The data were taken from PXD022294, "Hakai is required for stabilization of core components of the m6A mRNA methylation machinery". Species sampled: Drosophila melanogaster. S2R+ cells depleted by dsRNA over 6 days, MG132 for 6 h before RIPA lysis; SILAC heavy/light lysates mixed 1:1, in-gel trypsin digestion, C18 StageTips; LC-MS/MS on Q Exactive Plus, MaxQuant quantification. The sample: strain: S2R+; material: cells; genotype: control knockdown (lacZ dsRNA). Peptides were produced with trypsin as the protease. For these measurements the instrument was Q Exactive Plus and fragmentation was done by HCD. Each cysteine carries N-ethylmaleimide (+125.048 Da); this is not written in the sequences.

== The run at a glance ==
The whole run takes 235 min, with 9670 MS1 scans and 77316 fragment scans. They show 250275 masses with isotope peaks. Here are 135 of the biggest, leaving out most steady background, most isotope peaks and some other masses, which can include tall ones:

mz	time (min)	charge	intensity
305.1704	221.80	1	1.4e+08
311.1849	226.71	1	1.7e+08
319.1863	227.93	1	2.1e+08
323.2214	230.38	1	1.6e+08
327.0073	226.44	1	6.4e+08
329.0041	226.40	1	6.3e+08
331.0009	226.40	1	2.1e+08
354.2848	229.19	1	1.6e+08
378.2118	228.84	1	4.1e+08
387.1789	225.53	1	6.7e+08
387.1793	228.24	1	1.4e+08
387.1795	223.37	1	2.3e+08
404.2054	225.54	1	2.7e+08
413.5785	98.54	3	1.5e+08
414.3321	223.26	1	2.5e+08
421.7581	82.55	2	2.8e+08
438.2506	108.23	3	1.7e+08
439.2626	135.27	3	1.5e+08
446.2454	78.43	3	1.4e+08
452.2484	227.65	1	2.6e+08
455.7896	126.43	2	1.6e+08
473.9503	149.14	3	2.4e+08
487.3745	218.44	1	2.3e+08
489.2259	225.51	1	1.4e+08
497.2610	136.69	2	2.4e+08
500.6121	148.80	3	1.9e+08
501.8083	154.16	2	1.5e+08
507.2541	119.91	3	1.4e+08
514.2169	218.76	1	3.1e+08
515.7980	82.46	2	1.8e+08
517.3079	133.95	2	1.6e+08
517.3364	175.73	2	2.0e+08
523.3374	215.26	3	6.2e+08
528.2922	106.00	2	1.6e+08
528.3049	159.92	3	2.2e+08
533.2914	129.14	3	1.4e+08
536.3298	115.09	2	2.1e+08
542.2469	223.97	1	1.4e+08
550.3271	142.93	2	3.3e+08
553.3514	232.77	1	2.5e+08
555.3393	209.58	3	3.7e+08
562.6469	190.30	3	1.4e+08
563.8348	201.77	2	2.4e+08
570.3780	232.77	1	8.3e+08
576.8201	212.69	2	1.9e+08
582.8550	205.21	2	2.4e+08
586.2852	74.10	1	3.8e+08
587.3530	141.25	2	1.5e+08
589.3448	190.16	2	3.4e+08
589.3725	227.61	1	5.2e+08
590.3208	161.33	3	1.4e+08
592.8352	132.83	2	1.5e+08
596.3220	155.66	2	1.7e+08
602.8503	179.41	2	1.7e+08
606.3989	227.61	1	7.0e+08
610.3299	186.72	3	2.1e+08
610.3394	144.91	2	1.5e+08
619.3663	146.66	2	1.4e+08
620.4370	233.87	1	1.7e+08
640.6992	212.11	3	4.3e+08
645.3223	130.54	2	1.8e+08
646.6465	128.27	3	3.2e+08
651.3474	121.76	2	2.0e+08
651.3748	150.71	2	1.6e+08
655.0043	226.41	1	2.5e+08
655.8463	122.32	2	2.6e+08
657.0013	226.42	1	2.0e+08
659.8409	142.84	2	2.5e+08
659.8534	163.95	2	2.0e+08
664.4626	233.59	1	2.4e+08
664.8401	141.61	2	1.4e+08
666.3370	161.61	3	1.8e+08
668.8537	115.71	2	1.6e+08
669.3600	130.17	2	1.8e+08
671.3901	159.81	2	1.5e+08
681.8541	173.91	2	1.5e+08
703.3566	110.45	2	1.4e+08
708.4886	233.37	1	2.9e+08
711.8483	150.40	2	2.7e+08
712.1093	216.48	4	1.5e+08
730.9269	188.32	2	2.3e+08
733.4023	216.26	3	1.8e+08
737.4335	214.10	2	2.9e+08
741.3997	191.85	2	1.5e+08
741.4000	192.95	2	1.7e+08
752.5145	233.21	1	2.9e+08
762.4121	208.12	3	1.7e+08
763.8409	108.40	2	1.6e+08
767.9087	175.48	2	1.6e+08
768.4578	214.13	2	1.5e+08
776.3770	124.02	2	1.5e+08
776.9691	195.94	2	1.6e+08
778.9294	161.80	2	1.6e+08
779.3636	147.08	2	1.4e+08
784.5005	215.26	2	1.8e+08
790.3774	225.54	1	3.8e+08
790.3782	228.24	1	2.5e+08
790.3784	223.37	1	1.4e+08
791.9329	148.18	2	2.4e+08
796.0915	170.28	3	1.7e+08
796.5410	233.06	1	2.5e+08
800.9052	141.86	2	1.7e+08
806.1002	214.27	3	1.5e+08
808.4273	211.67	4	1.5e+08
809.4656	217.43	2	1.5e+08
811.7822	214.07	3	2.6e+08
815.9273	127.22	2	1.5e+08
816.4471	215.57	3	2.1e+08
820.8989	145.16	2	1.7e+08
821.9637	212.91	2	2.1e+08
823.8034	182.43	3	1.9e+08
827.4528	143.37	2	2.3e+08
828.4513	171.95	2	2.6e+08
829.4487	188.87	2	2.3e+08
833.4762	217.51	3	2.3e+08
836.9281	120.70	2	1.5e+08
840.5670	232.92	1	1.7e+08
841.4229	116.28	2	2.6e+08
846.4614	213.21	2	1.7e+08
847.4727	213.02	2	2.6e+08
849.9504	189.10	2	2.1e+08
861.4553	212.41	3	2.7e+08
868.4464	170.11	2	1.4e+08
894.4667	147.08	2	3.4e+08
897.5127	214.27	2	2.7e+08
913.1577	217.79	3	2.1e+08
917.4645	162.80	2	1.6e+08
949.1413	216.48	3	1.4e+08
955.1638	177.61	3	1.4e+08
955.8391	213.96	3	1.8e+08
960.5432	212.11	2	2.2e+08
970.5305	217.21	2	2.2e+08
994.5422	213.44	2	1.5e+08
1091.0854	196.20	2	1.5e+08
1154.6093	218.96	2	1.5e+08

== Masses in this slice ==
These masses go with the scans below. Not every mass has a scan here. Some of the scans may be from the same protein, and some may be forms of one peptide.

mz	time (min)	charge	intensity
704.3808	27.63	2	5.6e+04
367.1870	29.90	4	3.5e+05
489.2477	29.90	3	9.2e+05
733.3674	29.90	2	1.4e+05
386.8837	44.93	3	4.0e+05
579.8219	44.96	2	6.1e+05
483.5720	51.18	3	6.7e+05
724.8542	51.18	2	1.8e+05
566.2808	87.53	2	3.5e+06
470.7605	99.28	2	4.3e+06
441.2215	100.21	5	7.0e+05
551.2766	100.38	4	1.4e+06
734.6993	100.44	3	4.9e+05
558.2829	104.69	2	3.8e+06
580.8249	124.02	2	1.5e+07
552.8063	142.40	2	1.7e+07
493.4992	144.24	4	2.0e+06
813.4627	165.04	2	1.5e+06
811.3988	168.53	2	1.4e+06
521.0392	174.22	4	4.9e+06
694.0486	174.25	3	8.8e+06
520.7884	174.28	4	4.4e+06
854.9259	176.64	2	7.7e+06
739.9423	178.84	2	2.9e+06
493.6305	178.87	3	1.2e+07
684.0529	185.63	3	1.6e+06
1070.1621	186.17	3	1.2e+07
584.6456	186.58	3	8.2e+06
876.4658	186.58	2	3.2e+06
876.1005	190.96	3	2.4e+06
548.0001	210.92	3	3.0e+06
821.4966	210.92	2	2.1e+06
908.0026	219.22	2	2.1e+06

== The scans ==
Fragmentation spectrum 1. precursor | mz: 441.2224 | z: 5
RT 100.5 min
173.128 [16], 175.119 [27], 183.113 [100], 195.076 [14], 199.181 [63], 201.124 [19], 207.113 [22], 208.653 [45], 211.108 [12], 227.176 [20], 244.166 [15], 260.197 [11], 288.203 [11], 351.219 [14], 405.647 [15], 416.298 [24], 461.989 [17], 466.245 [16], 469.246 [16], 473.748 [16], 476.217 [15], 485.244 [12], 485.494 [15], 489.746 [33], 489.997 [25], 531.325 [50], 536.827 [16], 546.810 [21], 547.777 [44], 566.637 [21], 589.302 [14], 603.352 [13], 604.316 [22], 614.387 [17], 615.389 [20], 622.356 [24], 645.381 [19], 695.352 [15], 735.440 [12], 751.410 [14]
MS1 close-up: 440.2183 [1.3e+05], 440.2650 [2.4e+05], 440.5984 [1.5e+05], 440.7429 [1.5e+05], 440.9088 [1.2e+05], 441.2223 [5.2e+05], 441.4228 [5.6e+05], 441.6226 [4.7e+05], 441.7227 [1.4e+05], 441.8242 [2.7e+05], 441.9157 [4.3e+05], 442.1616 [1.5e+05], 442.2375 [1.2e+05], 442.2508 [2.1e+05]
Proposed sequence: EVEM[Oxidation]GPFKHTVDDGLDIRK, probability 90%
Source protein: Cullin-associated NEDD8-dissociated protein 1 (Cand1, Q9VKY2)
Ion assignments: 531.33 y4 | 208.65 y3^2+ | 416.30 y3 | 566.64 y15^3+ | 201.12 a2 | 466.25 y8^2+ | 351.22 y6^2+ | 211.11 b2-18

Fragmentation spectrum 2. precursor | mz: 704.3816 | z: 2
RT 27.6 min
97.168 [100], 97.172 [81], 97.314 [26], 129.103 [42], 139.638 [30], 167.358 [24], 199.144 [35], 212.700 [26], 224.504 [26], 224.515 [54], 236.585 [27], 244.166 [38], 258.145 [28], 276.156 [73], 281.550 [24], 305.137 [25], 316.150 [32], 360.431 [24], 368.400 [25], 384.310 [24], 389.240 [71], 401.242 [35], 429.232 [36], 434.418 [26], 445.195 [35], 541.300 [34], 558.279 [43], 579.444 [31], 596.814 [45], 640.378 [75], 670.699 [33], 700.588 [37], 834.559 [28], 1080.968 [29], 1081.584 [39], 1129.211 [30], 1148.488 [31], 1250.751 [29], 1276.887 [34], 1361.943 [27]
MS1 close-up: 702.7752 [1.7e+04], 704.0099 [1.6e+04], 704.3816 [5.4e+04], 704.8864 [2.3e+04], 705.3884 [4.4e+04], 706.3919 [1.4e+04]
Proposed sequence: no reliable match

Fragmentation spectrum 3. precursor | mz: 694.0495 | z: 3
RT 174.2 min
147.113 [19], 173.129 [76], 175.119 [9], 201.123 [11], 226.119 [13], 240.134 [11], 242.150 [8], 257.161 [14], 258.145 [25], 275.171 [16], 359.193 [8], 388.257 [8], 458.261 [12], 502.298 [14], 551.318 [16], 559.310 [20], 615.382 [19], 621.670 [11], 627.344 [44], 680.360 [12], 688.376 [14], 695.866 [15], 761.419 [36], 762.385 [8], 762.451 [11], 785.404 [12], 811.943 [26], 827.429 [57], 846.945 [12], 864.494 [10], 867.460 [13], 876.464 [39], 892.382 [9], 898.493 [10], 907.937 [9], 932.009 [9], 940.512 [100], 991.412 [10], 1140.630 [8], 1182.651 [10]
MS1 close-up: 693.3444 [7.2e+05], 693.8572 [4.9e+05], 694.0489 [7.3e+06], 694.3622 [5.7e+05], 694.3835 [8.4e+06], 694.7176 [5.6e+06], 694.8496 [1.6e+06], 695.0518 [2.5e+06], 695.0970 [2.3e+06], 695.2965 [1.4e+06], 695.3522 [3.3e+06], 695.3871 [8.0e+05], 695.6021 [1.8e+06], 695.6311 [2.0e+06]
Proposed sequence: SIKETPELNKIFEYIQK, probability 99%
Source protein: Cullin-associated NEDD8-dissociated protein 1 (Cand1, Q9VKY2)
Ion assignments: 940.51 y7 | 173.13 a2 | 827.43 y6 | 627.34 y15^3+ | 876.46 y14^2+ | 761.42 y12^2+ | 811.94 y13^2+ | 258.15 y2-17 | 559.31 b5 | 147.11 y1 | 275.17 y2 | 551.32 y4 | 257.16 y2-18 | 688.38 precursor-17^3+ | 867.46 y14-18^2+ | 785.40 b7 | 680.36 y5 | 458.26 b4 | 846.95 b14^2+ | 201.12 b2 | 1182.65 y9 | 898.49 b8 | 359.19 internal KET | 1140.63 b10 | 388.26 y3 | 242.15 internal IQ

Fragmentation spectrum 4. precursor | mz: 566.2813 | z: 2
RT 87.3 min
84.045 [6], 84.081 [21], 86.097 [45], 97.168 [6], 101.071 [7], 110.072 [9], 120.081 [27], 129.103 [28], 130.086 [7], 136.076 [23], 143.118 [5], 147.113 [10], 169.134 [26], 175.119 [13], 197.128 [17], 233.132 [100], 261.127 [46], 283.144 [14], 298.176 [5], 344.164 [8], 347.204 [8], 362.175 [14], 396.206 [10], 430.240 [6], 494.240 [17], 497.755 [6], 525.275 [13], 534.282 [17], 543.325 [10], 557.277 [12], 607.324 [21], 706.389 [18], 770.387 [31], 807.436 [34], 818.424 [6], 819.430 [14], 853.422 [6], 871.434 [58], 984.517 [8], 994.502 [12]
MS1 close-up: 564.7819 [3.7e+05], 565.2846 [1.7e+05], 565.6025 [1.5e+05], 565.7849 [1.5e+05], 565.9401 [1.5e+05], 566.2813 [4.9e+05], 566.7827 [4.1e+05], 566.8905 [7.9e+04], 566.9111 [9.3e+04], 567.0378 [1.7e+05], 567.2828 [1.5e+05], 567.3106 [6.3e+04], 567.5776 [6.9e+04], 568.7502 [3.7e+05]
Proposed sequence: M[Oxidation]LTYLM[Oxidation]TAR, probability 99%
Source protein: Cullin-associated NEDD8-dissociated protein 1 (Cand1, Q9VKY2)
Ion assignments: 233.13 a2 | 871.43 y7 | 261.13 b2 | 86.10 Imm-L/I | 807.44 y7-64 | 770.39 y6 | 136.08 Imm-Y | 607.32 y5 | 706.39 y6-64 | 534.28 precursor-64^2+ | 494.24 y4 | 197.13 b2-64 | 362.18 b3 | 175.12 y1 | 557.28 precursor-18^2+ | 543.33 y5-64 | 347.20 y3 | 344.16 b3-18 | 984.52 y8 | 853.42 y7-18 | 430.24 y4-64 | 298.18 b3-64

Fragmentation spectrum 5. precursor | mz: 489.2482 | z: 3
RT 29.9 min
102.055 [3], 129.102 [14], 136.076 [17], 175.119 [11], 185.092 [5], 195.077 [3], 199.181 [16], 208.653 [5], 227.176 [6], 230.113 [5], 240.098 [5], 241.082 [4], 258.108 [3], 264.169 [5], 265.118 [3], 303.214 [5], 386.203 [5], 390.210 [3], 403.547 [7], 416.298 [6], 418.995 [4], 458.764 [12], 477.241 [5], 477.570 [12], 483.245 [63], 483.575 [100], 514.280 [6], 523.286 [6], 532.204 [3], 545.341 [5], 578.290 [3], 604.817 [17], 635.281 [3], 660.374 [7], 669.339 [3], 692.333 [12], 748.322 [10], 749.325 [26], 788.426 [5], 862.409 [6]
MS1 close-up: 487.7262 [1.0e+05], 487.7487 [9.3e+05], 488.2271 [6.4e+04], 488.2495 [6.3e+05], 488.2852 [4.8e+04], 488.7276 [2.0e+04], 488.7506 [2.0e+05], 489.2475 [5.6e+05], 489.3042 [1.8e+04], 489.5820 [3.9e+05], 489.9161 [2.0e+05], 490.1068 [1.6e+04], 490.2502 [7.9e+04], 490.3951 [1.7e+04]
Proposed sequence: QEYEKQDELKR, probability 99%
Source protein: Cullin-associated NEDD8-dissociated protein 1 (Cand1, Q9VKY2)
Ion assignments: 483.58 precursor-17^3+ | 483.25 precursor-18^3+ | 604.82 y9^2+ | 136.08 Imm-Y | 458.76 y7^2+ | 175.12 y1 | 403.55 y9^3+ | 416.30 y3 | 523.29 y8^2+ | 514.28 y8-18^2+ | 230.11 a2 | 788.43 y6 | 545.34 y4 | 264.17 y4-18^2+ | 386.20 y6-17^2+ | 208.65 y3^2+ | 303.21 y2 | 240.10 b2-18 | 241.08 b2-17 | 102.06 Imm-E | 532.20 b4-18 | 258.11 b2 | 669.34 y10^2+

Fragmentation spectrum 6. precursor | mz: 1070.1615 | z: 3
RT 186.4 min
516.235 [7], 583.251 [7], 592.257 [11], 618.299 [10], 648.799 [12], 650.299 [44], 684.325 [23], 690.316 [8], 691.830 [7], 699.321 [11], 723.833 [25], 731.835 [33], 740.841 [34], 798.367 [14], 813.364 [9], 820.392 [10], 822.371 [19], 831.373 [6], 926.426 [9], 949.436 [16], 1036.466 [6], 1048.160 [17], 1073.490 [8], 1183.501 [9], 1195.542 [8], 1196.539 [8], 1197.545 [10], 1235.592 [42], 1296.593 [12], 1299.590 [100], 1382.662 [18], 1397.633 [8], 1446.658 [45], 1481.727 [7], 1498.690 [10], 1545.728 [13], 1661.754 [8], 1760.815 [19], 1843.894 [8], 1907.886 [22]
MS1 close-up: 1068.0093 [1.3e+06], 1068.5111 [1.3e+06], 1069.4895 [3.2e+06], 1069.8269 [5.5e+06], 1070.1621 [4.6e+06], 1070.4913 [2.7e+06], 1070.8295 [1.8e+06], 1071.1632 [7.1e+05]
Proposed sequence: none found
Seems to contain ions of: ASYRDQVESM[Oxidation]LTTYVFPEFQNPAGHM[Oxidation]R (3+, m/z 1069.49): 516.24 y4 | 684.33 y6 | 798.37 y7 | 820.39 b7 | 926.43 y8 | 949.44 b8 | 1036.47 b9 | 1073.49 y9 | 1183.50 b10 | 1296.59 b11 | 1299.59 y11 | 1397.63 b12 | 1446.66 y12 | 1498.69 b13 | 1545.73 y13 | 1661.75 b14 | 1760.82 b15 | 1907.89 b16

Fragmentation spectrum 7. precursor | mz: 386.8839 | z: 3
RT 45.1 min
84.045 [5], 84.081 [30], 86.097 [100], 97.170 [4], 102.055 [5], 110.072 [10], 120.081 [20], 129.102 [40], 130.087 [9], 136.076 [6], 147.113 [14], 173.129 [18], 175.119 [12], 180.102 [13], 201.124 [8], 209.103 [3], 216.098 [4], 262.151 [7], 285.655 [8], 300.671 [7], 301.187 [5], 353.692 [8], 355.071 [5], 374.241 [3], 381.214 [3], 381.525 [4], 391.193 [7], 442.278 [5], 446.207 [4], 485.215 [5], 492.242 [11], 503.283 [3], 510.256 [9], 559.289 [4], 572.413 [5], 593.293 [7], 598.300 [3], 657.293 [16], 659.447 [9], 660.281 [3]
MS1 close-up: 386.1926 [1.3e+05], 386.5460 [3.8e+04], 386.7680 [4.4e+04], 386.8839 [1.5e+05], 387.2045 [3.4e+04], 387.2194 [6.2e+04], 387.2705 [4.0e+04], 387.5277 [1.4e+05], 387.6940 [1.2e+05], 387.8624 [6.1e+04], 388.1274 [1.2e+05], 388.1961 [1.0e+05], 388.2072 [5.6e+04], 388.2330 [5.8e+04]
Relative to scan 3, this peptide measures about 921.50 Da lighter. The peaks in common include scan 3's b2 and y1. Shifted by that mass, divided by the ion's charge: that scan's y12^2+ to 300.67 (y5^2+ here).
Proposed sequence: SIKETPELNK, probability 99%
Source protein: Cullin-associated NEDD8-dissociated protein 1 (Cand1, Q9VKY2)
Ion assignments: 86.10 Imm-L/I | 129.10 y1-18 | 84.08 Imm-K-17 | 173.13 a2 | 147.11 y1 | 130.09 y1-17 | 201.12 b2 | 300.67 y5^2+ | 102.06 Imm-E | 84.05 Imm-E-18 | 374.24 y3 | 503.28 y4
Another precursor seems to contribute: FAHEIATESR (3+, m/z 387.53): 175.12 y1 | 262.15 y2 | 391.19 y3 | 485.22 b4 | 492.24 y4 | 598.30 b5

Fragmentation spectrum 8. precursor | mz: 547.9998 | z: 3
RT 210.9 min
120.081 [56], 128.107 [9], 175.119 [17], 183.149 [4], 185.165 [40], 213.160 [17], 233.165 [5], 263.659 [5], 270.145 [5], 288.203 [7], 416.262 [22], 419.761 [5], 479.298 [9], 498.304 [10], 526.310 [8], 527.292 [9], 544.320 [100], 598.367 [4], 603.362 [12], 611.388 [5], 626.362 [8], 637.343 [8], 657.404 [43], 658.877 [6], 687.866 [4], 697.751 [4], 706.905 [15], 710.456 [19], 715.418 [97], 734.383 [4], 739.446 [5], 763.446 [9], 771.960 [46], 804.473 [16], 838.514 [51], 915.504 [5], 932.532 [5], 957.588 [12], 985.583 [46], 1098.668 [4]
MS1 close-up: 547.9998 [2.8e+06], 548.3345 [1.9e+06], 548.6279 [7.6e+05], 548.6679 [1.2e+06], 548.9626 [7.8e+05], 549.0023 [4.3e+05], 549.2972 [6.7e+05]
Proposed sequence: VLLRLDQFIQQLR, probability 99%
Source protein: Cullin-associated NEDD8-dissociated protein 1 (Cand1, Q9VKY2)
Ion assignments: 544.32 y4 | 715.42 y11^2+ | 120.08 Imm-F | 838.51 b7 | 985.58 b8 | 771.96 y12^2+ | 657.40 y5 | 185.17 a2 | 416.26 y3 | 710.46 b6 | 175.12 y1 | 213.16 b2 | 804.47 y6 | 706.91 y11-17^2+ | 957.59 a8 | 498.30 internal LRLD | 763.45 y12-17^2+ | 527.29 y4-17 | 526.31 y4-18 | 288.20 y2 | 658.88 y10^2+ | 915.50 y7-17 | 419.76 b7^2+ | 932.53 y7 | 233.17 b4-17^2+ | 1098.67 b9

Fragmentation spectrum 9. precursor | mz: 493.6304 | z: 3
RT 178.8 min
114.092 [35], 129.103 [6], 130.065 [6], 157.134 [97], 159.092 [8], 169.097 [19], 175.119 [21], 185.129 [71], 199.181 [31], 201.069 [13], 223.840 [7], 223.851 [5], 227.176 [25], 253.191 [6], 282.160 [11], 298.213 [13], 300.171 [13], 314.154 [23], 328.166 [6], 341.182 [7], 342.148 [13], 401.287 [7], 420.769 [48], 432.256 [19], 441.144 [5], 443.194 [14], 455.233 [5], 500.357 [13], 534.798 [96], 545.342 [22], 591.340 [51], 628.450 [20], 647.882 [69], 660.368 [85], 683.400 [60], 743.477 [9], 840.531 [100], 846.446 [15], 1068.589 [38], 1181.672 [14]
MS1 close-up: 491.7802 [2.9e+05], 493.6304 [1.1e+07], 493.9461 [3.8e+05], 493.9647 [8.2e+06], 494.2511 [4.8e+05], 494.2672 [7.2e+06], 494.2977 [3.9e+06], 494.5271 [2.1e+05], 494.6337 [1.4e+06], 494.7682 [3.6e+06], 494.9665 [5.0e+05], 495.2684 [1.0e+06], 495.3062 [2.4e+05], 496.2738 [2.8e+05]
Proposed sequence: LAILCPDKVLLR, probability 99%
Source protein: Cullin-associated NEDD8-dissociated protein 1 (Cand1, Q9VKY2)
Ion assignments: 840.53 y7 | 157.13 a2 | 534.80 y8^2+ | 185.13 b2 | 647.88 y10^2+ | 683.40 y11^2+ | 591.34 y9^2+ | 420.77 y7^2+ | 1068.59 y8 | 199.18 internal IL-28 | 227.18 internal IL | 314.15 internal LC-28 | 175.12 y1 | 628.45 y5 | 432.26 y10^3+ | 1181.67 y9 | 298.21 b3 | 500.36 y4 | 342.15 internal LC | 743.48 y6 | 401.29 y3 | 341.18 internal PDK | 441.14 internal CPD | 455.23 internal ILC

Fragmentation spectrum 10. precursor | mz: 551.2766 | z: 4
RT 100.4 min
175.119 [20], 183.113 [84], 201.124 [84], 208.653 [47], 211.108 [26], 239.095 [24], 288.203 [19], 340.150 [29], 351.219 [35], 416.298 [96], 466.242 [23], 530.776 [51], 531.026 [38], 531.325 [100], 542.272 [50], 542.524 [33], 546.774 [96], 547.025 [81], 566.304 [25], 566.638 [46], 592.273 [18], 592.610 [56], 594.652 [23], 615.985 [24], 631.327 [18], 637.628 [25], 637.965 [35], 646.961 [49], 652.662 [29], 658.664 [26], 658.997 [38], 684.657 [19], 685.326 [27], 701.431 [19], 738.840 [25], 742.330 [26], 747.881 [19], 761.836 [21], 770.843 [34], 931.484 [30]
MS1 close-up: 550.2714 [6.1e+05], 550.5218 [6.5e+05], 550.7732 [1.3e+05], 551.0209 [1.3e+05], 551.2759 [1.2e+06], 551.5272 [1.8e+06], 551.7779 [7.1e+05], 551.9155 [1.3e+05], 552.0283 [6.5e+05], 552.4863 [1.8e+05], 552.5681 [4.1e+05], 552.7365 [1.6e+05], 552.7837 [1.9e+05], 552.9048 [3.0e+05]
Same neutral mass as scan 1, at another charge and at about the same time. The peaks in common include scan 1's y3, y3^2+, y4, y6^2+, y8^2+ and y15^3+.
Proposed sequence: EVEM[Oxidation]GPFKHTVDDGLDIRK, probability 90%
Source protein: Cullin-associated NEDD8-dissociated protein 1 (Cand1, Q9VKY2)
Ion assignments: 531.33 y4 | 416.30 y3 | 546.77 precursor-18^4+ | 201.12 a2 | 547.03 precursor-17^4+ | 208.65 y3^2+ | 566.64 y15^3+ | 659.00 y17^3+ 13C | 351.22 y6^2+ | 770.84 b14-18^2+ | 931.48 y8 | 340.15 b3-18 | 742.33 b13-18^2+ | 658.66 y17^3+ | 211.11 b2-18 | 566.30 y10^2+ | 466.24 y8^2+ | 701.43 y6

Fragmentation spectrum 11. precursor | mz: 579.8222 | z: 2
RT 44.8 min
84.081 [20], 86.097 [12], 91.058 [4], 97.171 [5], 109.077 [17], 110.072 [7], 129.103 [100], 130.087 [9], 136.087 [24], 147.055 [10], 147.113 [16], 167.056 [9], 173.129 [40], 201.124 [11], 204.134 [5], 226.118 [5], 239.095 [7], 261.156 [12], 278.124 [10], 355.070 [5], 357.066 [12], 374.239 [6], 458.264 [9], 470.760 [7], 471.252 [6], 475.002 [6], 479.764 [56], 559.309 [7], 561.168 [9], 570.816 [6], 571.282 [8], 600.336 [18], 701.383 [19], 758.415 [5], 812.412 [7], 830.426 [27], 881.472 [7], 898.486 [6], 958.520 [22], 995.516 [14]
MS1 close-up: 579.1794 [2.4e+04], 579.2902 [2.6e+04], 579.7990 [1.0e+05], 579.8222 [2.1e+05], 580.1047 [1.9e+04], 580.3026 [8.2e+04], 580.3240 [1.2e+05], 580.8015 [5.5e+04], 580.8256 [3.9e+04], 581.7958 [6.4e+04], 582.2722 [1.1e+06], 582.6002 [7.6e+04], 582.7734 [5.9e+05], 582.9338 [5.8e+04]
The same neutral mass as scan 7, in a different charge state and at about the same time. Shared peaks include that scan's b2, y1 and y3.
Proposed sequence: SIKETPELNK, probability 99%
Source protein: Cullin-associated NEDD8-dissociated protein 1 (Cand1, Q9VKY2)
Ion assignments: 129.10 y1-18 | 479.76 y8^2+ | 173.13 a2 | 830.43 y7 | 958.52 y8 | 84.08 Imm-K-17 | 701.38 y6 | 600.34 y5 | 147.11 y1 | 261.16 y2 | 86.10 Imm-L/I | 201.12 b2 | 130.09 y1-17 | 458.26 b4 | 470.76 y8-18^2+ | 812.41 y7-18 | 559.31 b5 | 374.24 y3 | 471.25 y8-17^2+ | 570.82 precursor-18^2+ | 898.49 b8

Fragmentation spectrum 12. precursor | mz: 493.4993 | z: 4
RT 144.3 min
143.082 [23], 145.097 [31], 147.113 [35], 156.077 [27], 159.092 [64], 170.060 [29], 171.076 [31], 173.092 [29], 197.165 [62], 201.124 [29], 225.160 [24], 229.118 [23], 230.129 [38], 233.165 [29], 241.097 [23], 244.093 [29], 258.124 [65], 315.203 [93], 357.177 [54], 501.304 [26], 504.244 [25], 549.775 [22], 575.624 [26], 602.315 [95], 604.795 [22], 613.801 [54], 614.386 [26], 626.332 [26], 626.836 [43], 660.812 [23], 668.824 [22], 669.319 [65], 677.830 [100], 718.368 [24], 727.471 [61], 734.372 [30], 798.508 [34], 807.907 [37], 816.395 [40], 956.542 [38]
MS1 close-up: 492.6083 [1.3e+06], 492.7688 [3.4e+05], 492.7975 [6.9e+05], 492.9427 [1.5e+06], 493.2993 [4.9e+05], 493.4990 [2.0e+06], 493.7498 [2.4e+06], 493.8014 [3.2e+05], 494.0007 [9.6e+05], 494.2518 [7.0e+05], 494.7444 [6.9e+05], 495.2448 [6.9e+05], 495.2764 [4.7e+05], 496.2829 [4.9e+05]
Proposed sequence: LDQFIQQLRDTCTHK, probability 99%
Source protein: Cullin-associated NEDD8-dissociated protein 1 (Cand1, Q9VKY2)
Ion assignments: 677.83 y10^2+ | 669.32 y10-17^2+ | 357.18 b3 | 613.80 y9^2+ | 807.91 y12^2+ | 147.11 y1 | 734.37 y11^2+ | 201.12 a2 | 504.24 b4 | 229.12 b2 | 604.80 y9-18^2+ | 549.78 y8^2+ | 668.82 y10-18^2+

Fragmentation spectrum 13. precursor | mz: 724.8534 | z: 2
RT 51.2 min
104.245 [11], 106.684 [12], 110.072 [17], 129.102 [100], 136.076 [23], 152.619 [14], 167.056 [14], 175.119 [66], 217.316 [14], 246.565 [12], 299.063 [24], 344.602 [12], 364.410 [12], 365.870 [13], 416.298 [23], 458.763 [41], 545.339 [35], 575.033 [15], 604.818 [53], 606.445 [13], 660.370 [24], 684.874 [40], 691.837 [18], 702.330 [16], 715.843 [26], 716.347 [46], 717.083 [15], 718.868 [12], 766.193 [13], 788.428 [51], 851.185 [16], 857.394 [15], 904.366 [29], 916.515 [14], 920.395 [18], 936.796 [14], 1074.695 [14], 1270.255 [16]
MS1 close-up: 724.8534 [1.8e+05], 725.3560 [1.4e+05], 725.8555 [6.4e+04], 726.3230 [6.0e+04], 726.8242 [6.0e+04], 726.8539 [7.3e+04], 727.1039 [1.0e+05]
Compared with scan 5, the neutral mass is about 17.03 Da lighter. Recurring here: scan 5's y1, y3, y4, y6, y7^2+ and y9^2+.
Proposed sequence: [Gln->pyro-Glu]-QEYEKQDELKR, probability 99%
Source protein: Cullin-associated NEDD8-dissociated protein 1 (Cand1, Q9VKY2)
Ion assignments: 175.12 y1 | 604.82 y9^2+ | 788.43 y6 | 716.35 precursor-17^2+ | 458.76 y7^2+ | 545.34 y4 | 904.37 b7 | 715.84 precursor-18^2+ | 660.37 y5 | 416.30 y3 | 136.08 Imm-Y | 916.52 y7

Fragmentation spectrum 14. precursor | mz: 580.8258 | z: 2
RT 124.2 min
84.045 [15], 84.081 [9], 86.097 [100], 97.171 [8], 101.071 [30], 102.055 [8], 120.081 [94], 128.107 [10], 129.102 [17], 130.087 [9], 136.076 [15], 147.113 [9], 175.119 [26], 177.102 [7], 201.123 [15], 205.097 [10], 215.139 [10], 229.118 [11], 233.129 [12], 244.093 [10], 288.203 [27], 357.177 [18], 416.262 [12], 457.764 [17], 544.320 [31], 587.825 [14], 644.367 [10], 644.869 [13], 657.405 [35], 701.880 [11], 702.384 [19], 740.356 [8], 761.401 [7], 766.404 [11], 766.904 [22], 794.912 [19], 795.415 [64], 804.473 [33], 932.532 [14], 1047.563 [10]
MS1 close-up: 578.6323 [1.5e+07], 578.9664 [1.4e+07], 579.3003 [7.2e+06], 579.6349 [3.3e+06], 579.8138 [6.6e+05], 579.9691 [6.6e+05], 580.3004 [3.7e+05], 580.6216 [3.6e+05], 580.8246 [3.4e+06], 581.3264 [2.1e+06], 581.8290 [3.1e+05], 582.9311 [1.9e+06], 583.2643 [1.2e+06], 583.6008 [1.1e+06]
Relative to scan 8, the neutral mass is about 481.34 Da lighter. Recurring here: that scan's y1, y2, y3, y4, y5, y6 and y7. Shifted by that mass: that scan's b6 to 229.12 (b2 here), b7 to 357.18 (b3 here).
Proposed sequence: LDQFIQQLR, probability 99%
Source protein: Cullin-associated NEDD8-dissociated protein 1 (Cand1, Q9VKY2)
Ion assignments: 86.10 Imm-L/I | 120.08 Imm-F | 657.41 y5 | 804.47 y6 | 544.32 y4 | 101.07 Imm-Q | 288.20 y2 | 175.12 y1 | 357.18 b3 | 84.05 Imm-Q-17 | 201.12 a2 | 932.53 y7 | 416.26 y3 | 229.12 b2 | 244.09 internal DQ | 1047.56 y8

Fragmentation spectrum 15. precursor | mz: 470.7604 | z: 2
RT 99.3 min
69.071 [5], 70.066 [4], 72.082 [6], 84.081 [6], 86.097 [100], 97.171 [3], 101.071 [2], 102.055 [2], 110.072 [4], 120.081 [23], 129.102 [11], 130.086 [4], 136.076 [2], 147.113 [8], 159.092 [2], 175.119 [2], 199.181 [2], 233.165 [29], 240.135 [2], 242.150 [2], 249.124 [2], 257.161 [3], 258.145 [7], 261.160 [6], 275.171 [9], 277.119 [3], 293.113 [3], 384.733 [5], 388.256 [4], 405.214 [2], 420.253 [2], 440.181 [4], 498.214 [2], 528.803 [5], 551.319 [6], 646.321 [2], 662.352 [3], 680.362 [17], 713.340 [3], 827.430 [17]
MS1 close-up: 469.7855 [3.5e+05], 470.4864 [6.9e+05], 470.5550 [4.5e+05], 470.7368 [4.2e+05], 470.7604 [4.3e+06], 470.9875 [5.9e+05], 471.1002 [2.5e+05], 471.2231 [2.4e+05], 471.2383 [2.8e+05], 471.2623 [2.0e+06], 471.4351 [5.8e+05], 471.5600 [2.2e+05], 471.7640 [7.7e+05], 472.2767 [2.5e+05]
Against scan 3, this peptide measures about 1139.62 Da lighter. Shared peaks include that scan's y1, y2, y3, y4, y5 and y6.
Proposed sequence: IFEYIQK, probability 99%
Source protein: Cullin-associated NEDD8-dissociated protein 1 (Cand1, Q9VKY2)
Ion assignments: 86.10 Imm-L/I | 233.17 a2 | 120.08 Imm-F | 680.36 y5 | 827.43 y6 | 129.10 y1-18 | 275.17 y2 | 147.11 y1 | 258.15 y2-17 | 261.16 b2 | 551.32 y4 | 84.08 Imm-K-17 | 388.26 y3 | 130.09 y1-17 | 440.18 internal FEY | 257.16 y2-18 | 293.11 internal EY | 277.12 internal FE | 662.35 y5-18 | 102.06 Imm-E | 242.15 internal IQ | 405.21 y6-18^2+ | 249.12 internal FE-28 | 101.07 Imm-Q | 136.08 Imm-Y

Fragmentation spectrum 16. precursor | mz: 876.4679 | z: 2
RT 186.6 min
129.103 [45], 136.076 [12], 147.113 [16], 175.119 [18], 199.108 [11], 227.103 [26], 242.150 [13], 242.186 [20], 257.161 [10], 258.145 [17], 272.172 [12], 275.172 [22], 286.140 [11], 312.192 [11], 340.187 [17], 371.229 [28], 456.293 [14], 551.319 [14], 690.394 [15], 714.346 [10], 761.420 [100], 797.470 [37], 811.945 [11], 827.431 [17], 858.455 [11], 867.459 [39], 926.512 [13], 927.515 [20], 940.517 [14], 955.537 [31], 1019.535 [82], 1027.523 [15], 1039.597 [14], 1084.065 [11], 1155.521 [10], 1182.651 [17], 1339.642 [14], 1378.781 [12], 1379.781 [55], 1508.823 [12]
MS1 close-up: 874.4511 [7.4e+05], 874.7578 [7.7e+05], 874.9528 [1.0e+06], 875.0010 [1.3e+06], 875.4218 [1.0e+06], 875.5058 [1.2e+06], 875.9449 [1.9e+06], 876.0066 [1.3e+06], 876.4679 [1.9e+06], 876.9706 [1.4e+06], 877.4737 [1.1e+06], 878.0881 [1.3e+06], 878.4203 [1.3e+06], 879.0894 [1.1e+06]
Relative to scan 3, this peptide measures about 328.21 Da lighter. The peaks in common include scan 3's y1, y2, y4, y6, y7, y9, y12^2+ and y13^2+.
Proposed sequence: ETPELNKIFEYIQK, probability 99%
Source protein: Cullin-associated NEDD8-dissociated protein 1 (Cand1, Q9VKY2)
Ion assignments: 761.42 y12^2+ | 129.10 y1-18 | 867.46 precursor-18^2+ | 371.23 y3-17 | 275.17 y2 | 258.15 y2-17 | 827.43 y6 | 340.19 internal PEL | 1182.65 y9 | 147.11 y1 | 940.52 y7 | 551.32 y4 | 136.08 Imm-Y | 811.95 y13^2+ | 257.16 y2-18

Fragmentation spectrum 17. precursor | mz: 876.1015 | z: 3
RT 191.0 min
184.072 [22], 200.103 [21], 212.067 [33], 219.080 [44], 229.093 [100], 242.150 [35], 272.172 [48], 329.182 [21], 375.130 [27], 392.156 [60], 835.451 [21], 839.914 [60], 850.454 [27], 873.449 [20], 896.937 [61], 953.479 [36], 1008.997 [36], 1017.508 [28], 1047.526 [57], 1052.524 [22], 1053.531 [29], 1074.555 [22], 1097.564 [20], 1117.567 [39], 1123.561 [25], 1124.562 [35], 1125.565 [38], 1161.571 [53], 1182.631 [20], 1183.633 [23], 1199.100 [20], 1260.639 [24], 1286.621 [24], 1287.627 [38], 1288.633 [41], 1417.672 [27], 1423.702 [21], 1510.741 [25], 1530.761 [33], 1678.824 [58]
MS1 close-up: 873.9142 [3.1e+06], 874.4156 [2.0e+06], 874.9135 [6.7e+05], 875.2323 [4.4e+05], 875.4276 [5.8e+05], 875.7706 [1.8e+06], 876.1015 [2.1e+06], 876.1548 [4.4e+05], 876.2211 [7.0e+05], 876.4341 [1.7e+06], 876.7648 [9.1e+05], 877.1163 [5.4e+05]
Proposed sequence: not identified

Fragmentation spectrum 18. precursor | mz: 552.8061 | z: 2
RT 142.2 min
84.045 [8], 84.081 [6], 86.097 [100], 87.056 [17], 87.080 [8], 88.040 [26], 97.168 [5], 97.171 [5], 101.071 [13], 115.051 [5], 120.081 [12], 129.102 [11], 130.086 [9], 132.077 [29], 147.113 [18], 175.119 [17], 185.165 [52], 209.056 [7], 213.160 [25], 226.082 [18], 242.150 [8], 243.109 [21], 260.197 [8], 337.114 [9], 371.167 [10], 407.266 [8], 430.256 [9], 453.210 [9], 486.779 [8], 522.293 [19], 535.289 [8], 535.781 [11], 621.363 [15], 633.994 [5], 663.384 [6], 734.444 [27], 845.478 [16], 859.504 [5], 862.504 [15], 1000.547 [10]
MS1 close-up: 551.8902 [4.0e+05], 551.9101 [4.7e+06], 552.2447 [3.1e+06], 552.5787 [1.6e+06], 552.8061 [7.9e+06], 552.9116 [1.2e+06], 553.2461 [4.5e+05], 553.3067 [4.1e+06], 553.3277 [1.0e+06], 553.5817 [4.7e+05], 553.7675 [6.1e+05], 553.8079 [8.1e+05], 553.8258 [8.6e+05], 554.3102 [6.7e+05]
Proposed sequence: NQQLVDFLK, probability 99%
Source protein: Cullin-associated NEDD8-dissociated protein 1 (Cand1, Q9VKY2)
Ion assignments: 86.10 Imm-L/I | 185.17 internal LV-28 | 734.44 y6 | 88.04 Imm-D | 213.16 internal LV | 243.11 b2 | 522.29 y4 | 226.08 b2-17 | 147.11 y1 | 87.06 a1 | 845.48 y7-17 | 621.36 y5 | 862.50 y7 | 101.07 Imm-Q | 120.08 Imm-F | 129.10 y1-18 | 371.17 b3 | 130.09 y1-17 | 407.27 y3 | 84.05 Imm-Q-17 | 486.78 y8-18^2+ | 260.20 y2 | 242.15 internal QL | 84.08 Imm-K-17

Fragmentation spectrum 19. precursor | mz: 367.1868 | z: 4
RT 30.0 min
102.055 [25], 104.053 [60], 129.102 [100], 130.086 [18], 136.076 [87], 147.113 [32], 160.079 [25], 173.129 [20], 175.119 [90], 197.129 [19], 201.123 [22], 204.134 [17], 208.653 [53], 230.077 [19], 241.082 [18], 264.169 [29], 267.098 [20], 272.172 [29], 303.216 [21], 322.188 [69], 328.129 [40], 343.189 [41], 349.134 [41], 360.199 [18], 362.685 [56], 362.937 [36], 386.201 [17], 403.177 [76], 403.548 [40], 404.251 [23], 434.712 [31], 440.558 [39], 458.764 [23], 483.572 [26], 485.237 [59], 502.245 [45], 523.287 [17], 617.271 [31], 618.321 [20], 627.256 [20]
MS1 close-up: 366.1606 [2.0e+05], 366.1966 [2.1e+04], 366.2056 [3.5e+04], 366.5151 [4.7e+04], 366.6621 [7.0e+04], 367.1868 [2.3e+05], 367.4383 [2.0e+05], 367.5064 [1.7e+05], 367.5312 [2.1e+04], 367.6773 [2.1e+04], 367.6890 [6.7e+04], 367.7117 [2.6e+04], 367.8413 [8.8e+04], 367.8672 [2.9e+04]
The same neutral mass as scan 5, in a different charge state and at about the same time. Shared peaks include scan 5's y1, y2, y3^2+, y7^2+, y8^2+ and y9^3+.
Proposed sequence: QEYEKQDELKR, probability 99%
Source protein: Cullin-associated NEDD8-dissociated protein 1 (Cand1, Q9VKY2)
Ion assignments: 175.12 y1 | 136.08 Imm-Y | 362.69 precursor-18^4+ | 208.65 y3^2+ | 403.55 y9^3+ | 362.94 precursor-18^4+ 13C | 264.17 y4-18^2+ | 102.06 Imm-E | 458.76 y7^2+ | 303.22 y2 | 241.08 b2-17 | 523.29 y8^2+ | 386.20 y6-17^2+

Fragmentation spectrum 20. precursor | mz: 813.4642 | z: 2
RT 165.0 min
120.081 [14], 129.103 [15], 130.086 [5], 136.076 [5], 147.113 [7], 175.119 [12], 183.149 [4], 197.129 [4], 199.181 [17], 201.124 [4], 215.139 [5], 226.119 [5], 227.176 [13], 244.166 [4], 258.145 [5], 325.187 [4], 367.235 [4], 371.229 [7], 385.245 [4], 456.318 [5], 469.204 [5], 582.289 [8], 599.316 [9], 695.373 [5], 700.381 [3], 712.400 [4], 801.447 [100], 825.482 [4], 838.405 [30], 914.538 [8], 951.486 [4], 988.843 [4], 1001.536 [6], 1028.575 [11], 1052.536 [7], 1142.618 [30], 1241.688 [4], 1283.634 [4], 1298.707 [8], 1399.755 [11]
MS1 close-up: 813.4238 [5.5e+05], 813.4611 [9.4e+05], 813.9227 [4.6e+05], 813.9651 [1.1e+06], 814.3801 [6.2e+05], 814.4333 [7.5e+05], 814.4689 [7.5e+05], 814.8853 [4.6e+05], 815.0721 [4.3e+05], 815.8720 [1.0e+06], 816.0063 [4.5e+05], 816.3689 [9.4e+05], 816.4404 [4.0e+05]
Proposed sequence: LITGVNNIPTSDILR, probability 99%
Source protein: LD24119p (A9UNG3)
Ion assignments: 801.45 y7 | 1142.62 y10 | 199.18 a2 | 227.18 b2 | 175.12 y1 | 1028.58 y9 | 1399.76 y13 | 1298.71 y12 | 914.54 y8 | 371.23 internal ITGV | 258.15 internal TGV | 215.14 internal IT | 695.37 b7-17 | 825.48 b8 | 385.25 b4 | 712.40 b7 | 367.24 b4-18 | 325.19 internal NIP | 197.13 internal IT-18 | 1241.69 y11 | 700.38 y13^2+

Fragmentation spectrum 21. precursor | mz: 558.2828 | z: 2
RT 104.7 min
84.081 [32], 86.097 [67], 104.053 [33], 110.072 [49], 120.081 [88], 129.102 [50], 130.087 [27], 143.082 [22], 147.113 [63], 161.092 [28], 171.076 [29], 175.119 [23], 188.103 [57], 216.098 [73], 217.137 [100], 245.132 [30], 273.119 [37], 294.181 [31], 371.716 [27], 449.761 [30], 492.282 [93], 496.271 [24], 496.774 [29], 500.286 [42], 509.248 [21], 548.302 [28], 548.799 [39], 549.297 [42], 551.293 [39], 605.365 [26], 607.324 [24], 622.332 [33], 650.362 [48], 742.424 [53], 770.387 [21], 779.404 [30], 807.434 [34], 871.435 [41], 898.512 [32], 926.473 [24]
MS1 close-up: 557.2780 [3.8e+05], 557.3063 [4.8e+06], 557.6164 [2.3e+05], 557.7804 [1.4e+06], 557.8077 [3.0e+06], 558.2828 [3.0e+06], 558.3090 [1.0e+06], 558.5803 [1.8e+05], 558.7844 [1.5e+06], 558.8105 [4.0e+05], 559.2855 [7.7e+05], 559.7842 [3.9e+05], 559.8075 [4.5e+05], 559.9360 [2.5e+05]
Relative to scan 4, this peptide measures about 16.00 Da lighter. Shared peaks include that scan's y1, y5, y6 and y7. Moved by the same mass: that scan's b2 to 245.13.
Proposed sequence: MLTYLM[Oxidation]TAR, probability 99%
Source protein: Cullin-associated NEDD8-dissociated protein 1 (Cand1, Q9VKY2)
Ion assignments: 217.14 a2 | 86.10 Imm-L/I | 871.44 y7 | 807.43 y7-64 | 622.33 b5 | 104.05 Imm-M | 245.13 b2 | 607.32 y5 | 175.12 y1 | 509.25 b4 | 770.39 y6
Another precursor seems to contribute: NTGVHLPTFK (2+, m/z 557.31): 147.11 y1 | 216.10 b2 | 273.12 b3 | 294.18 y2 | 492.28 y4 | 605.37 y5 | 742.42 y6 | 898.51 y8

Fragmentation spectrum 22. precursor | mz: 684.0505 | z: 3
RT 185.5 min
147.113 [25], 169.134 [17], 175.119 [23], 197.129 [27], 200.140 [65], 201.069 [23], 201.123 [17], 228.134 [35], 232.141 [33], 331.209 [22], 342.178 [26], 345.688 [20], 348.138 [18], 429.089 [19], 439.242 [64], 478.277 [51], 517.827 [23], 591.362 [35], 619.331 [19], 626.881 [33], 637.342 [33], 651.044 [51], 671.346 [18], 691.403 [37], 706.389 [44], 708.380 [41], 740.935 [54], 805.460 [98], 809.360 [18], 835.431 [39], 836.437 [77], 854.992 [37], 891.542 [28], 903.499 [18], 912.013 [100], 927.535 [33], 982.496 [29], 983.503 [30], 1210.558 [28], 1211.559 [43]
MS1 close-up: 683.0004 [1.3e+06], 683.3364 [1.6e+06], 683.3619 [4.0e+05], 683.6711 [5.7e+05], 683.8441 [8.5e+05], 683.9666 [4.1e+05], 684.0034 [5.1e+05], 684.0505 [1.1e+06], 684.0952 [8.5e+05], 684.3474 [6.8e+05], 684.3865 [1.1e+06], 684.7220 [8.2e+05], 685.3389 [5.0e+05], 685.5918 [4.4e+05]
Proposed sequence: NINVEVEFAPVITVPRPR, probability 90%
Source protein: Lachesin (Lac, Q24372)
Ion assignments: 912.01 y16^2+ | 805.46 y14^2+ | 200.14 a2 | 740.94 y13^2+ | 691.40 y12^2+ | 854.99 y15^2+ | 228.13 b2 | 626.88 y11^2+ | 342.18 b3 | 175.12 y1 | 517.83 y9^2+ | 903.50 y16-17^2+
Another precursor seems to contribute: RNPAPTAQCFEDIFVGR (3+, m/z 682.67): 232.14 y2 | 331.21 y3 | 439.24 b4 | 478.28 y4 | 591.36 y5 | 637.34 b6 | 706.39 y6 | 708.38 b7 | 835.43 y7 | 836.44 b8 | 982.50 y8 | 1210.56 y9 | 1211.56 b10

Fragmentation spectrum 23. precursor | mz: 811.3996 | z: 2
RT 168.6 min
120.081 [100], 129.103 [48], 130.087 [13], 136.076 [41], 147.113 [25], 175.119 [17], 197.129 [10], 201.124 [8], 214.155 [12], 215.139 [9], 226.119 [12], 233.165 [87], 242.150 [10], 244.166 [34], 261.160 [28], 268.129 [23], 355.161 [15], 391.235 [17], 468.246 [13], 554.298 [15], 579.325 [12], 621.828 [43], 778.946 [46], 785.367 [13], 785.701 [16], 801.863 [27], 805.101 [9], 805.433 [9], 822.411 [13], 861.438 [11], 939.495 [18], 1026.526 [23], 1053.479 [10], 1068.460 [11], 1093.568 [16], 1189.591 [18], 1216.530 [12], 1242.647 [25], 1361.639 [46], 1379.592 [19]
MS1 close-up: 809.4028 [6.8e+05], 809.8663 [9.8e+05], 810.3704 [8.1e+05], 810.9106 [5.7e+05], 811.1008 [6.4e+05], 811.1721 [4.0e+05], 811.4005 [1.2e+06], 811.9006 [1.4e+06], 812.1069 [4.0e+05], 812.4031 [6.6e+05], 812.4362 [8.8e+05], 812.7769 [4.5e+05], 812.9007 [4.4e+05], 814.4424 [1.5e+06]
Proposed sequence: FLGDYSGNTIYFPK, probability 99%
Source protein: LD24119p (A9UNG3)
Ion assignments: 120.08 Imm-F | 233.17 a2 | 129.10 y1-18 | 1361.64 y12 | 136.08 Imm-Y | 244.17 y2 | 261.16 b2 | 147.11 y1 | 1026.53 y9 | 1189.59 y10 | 939.50 y8 | 391.24 y3 | 554.30 y4 | 130.09 y1-17 | 197.13 internal TI-18 | 215.14 internal TI

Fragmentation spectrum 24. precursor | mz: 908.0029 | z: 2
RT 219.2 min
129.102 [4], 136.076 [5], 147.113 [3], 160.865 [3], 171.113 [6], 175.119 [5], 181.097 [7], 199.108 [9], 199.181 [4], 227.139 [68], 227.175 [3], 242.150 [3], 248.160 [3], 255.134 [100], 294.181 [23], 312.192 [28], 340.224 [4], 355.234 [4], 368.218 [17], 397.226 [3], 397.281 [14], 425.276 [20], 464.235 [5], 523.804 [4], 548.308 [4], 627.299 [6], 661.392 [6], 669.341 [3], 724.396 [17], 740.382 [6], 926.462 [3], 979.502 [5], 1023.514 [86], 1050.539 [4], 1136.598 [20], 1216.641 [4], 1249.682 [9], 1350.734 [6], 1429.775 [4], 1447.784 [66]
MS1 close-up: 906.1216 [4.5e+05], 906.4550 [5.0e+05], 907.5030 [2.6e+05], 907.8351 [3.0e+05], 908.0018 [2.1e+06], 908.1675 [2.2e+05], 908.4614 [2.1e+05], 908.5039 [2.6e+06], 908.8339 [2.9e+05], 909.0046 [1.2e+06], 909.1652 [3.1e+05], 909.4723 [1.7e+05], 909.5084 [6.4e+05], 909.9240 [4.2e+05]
Proposed sequence: [Delta:H(2)C(2)]-DLLPTLLPWLYSETK, probability 85%
Source protein: Cullin-associated NEDD8-dissociated protein 1 (Cand1, Q9VKY2)
Ion assignments: 255.13 b2 | 1023.51 y8 | 227.14 a2 | 1447.78 y12 | 312.19 internal LPT | 294.18 internal LPT-18 | 425.28 internal LLPT | 1136.60 y9 | 724.40 y12^2+ | 368.22 b3 | 1249.68 y10 | 199.11 internal PT | 181.10 internal PT-18 | 1350.73 y11 | 740.38 y6 | 171.11 internal PT-28 | 661.39 b6-18 | 627.30 y5 | 464.24 y4 | 136.08 Imm-Y | 340.22 a3 | 548.31 b5-18 | 199.18 internal LL-28 | 129.10 y1-18 | 1429.78 y12-18 | 227.18 internal LL | 926.46 y7 | 397.23 internal LPW | 248.16 y2 | 147.11 y1

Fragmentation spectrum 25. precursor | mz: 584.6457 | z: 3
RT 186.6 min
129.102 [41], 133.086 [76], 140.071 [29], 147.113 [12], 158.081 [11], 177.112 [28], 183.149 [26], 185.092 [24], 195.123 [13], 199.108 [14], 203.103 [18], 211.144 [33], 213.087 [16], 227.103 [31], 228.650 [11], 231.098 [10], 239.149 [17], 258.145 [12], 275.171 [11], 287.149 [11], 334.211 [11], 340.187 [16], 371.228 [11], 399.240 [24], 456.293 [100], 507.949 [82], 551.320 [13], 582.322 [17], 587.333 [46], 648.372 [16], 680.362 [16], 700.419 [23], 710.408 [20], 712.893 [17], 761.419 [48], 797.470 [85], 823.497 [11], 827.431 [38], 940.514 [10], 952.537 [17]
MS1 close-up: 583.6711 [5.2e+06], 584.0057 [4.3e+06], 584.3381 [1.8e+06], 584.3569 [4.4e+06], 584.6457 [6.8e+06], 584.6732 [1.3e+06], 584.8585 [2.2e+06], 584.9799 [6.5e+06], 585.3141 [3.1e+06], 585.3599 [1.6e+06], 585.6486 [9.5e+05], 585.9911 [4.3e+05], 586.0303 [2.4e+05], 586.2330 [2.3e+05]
Same neutral mass as scan 16, in a different charge state and at about the same time. Recurring here: scan 16's y1, y2, y4, y6, y7 and y12^2+.
Proposed sequence: ETPELNKIFEYIQK, probability 99%
Source protein: Cullin-associated NEDD8-dissociated protein 1 (Cand1, Q9VKY2)
Ion assignments: 507.95 y12^3+ | 761.42 y12^2+ | 129.10 y1-18 | 827.43 y6 | 203.10 a2 | 582.32 internal PELNK | 712.89 y11^2+ | 680.36 y5 | 648.37 y10^2+ | 213.09 b2-18 | 340.19 internal PEL | 551.32 y4 | 147.11 y1 | 258.15 y2-17 | 275.17 y2 | 371.23 y3-17 | 940.51 y7 | 231.10 b2

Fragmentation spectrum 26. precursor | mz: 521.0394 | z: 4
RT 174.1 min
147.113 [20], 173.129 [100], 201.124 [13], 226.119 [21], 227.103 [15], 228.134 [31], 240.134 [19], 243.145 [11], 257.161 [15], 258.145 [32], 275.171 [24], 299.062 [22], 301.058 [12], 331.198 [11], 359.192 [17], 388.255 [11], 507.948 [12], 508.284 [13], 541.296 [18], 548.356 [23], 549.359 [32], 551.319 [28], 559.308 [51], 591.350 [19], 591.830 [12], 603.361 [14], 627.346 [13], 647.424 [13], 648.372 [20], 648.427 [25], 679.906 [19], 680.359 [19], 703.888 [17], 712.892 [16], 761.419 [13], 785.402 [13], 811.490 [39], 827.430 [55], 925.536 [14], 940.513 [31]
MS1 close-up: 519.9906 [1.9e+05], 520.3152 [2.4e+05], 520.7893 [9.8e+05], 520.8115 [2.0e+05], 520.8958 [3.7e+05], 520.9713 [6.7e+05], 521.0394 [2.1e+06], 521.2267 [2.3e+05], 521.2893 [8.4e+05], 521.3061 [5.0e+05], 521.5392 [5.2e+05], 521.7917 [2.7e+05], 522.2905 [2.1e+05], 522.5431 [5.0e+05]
Proposed sequence: SIKETPELNKIFEYIQK with an M+1 precursor, probability 99%
Source protein: Cullin-associated NEDD8-dissociated protein 1 (Cand1, Q9VKY2)
Ion assignments: 173.13 a2 | 827.43 y6 | 559.31 b5 | 258.15 y2-17 | 228.13 internal LN | 940.51 y7 | 551.32 y4 | 275.17 y2 | 147.11 y1 | 648.37 y10^2+ | 680.36 y5 | 541.30 b5-18 | 359.19 internal KET | 703.89 y11-18^2+ | 712.89 y11^2+ | 257.16 y2-18 | 227.10 internal PE | 508.28 y12^3+ 13C | 201.12 b2 | 761.42 y12^2+ | 785.40 b7 | 627.35 y15^3+ | 591.83 y9^2+ | 507.95 y12^3+ | 243.15 internal NK | 388.26 y3

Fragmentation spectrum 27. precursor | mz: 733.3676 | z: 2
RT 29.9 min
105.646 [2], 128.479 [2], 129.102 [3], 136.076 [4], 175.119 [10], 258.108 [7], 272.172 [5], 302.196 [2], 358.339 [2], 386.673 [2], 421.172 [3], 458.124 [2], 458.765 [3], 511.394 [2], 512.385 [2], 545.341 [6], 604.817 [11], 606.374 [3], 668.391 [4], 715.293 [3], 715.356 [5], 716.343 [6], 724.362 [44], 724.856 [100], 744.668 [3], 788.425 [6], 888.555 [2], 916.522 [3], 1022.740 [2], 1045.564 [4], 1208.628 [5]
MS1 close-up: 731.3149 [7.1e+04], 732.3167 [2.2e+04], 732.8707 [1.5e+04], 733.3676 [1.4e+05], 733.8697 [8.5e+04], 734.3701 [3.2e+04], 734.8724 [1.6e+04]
The same neutral mass as scan 5, at another charge and at about the same time. The peaks in common include that scan's b2, y1, y4, y6, y7^2+ and y9^2+.
Proposed sequence: QEYEKQDELKR, probability 99%
Source protein: Cullin-associated NEDD8-dissociated protein 1 (Cand1, Q9VKY2)
Ion assignments: 724.86 precursor-17^2+ | 724.36 precursor-18^2+ | 604.82 y9^2+ | 175.12 y1 | 258.11 b2 | 545.34 y4 | 788.43 y6 | 1208.63 y9 | 136.08 Imm-Y | 1045.56 y8 | 916.52 y7 | 421.17 b3 | 458.77 y7^2+

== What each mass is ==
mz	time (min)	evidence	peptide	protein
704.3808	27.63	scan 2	no label	-
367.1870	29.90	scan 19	QEYEKQDELKR	Cand1
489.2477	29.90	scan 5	QEYEKQDELKR	Cand1
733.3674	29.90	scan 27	QEYEKQDELKR	Cand1
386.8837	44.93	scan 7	SIKETPELNK	Cand1
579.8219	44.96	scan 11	SIKETPELNK	Cand1
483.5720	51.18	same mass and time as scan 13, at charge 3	[Gln->pyro-Glu]-QEYEKQDELKR	Cand1
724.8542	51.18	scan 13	[Gln->pyro-Glu]-QEYEKQDELKR	Cand1
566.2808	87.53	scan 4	M[Oxidation]LTYLM[Oxidation]TAR	Cand1
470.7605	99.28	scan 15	IFEYIQK	Cand1
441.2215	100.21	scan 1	EVEM[Oxidation]GPFKHTVDDGLDIRK	Cand1
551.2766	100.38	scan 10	EVEM[Oxidation]GPFKHTVDDGLDIRK	Cand1
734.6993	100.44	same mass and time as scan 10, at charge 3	EVEM[Oxidation]GPFKHTVDDGLDIRK	Cand1
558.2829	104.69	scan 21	MLTYLM[Oxidation]TAR	Cand1
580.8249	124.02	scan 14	LDQFIQQLR	Cand1
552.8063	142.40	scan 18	NQQLVDFLK	Cand1
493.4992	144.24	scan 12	LDQFIQQLRDTCTHK	Cand1
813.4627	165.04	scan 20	LITGVNNIPTSDILR	LD24119p (A9UNG3)
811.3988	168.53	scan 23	FLGDYSGNTIYFPK	LD24119p (A9UNG3)
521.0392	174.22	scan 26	SIKETPELNKIFEYIQK with an M+1 precursor	Cand1
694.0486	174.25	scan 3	SIKETPELNKIFEYIQK	Cand1
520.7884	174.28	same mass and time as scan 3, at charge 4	SIKETPELNKIFEYIQK	Cand1
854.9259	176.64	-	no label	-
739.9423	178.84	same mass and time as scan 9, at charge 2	LAILCPDKVLLR	Cand1
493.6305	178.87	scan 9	LAILCPDKVLLR	Cand1
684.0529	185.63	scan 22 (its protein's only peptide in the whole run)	NINVEVEFAPVITVPRPR	Lac (rests on one peptide)
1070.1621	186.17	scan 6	no label	-
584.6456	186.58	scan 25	ETPELNKIFEYIQK	Cand1
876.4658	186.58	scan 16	ETPELNKIFEYIQK	Cand1
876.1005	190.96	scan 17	no label	-
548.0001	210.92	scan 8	VLLRLDQFIQQLR	Cand1
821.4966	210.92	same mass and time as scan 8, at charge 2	VLLRLDQFIQQLR	Cand1
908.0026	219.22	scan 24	[Delta:H(2)C(2)]-DLLPTLLPWLYSETK	Cand1

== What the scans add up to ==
- Scans 1, 3, 4, 5, 7, 8, 9, 10, 11, 12, 13, 14, 15, 16, 18, 19, 21, 24, 25, 26 and 27: 13 peptides of Cullin-associated NEDD8-dissociated protein 1 (Cand1, Q9VKY2). These scans cover residues 1059-1073, 1081-1099, 1137-1172, 1180-1190 and 1208-1233 of its 1248 residues.
- Scans 20 and 23: 2 peptides of LD24119p (A9UNG3). These scans cover residues 80-94 and 338-351 of its 702 residues.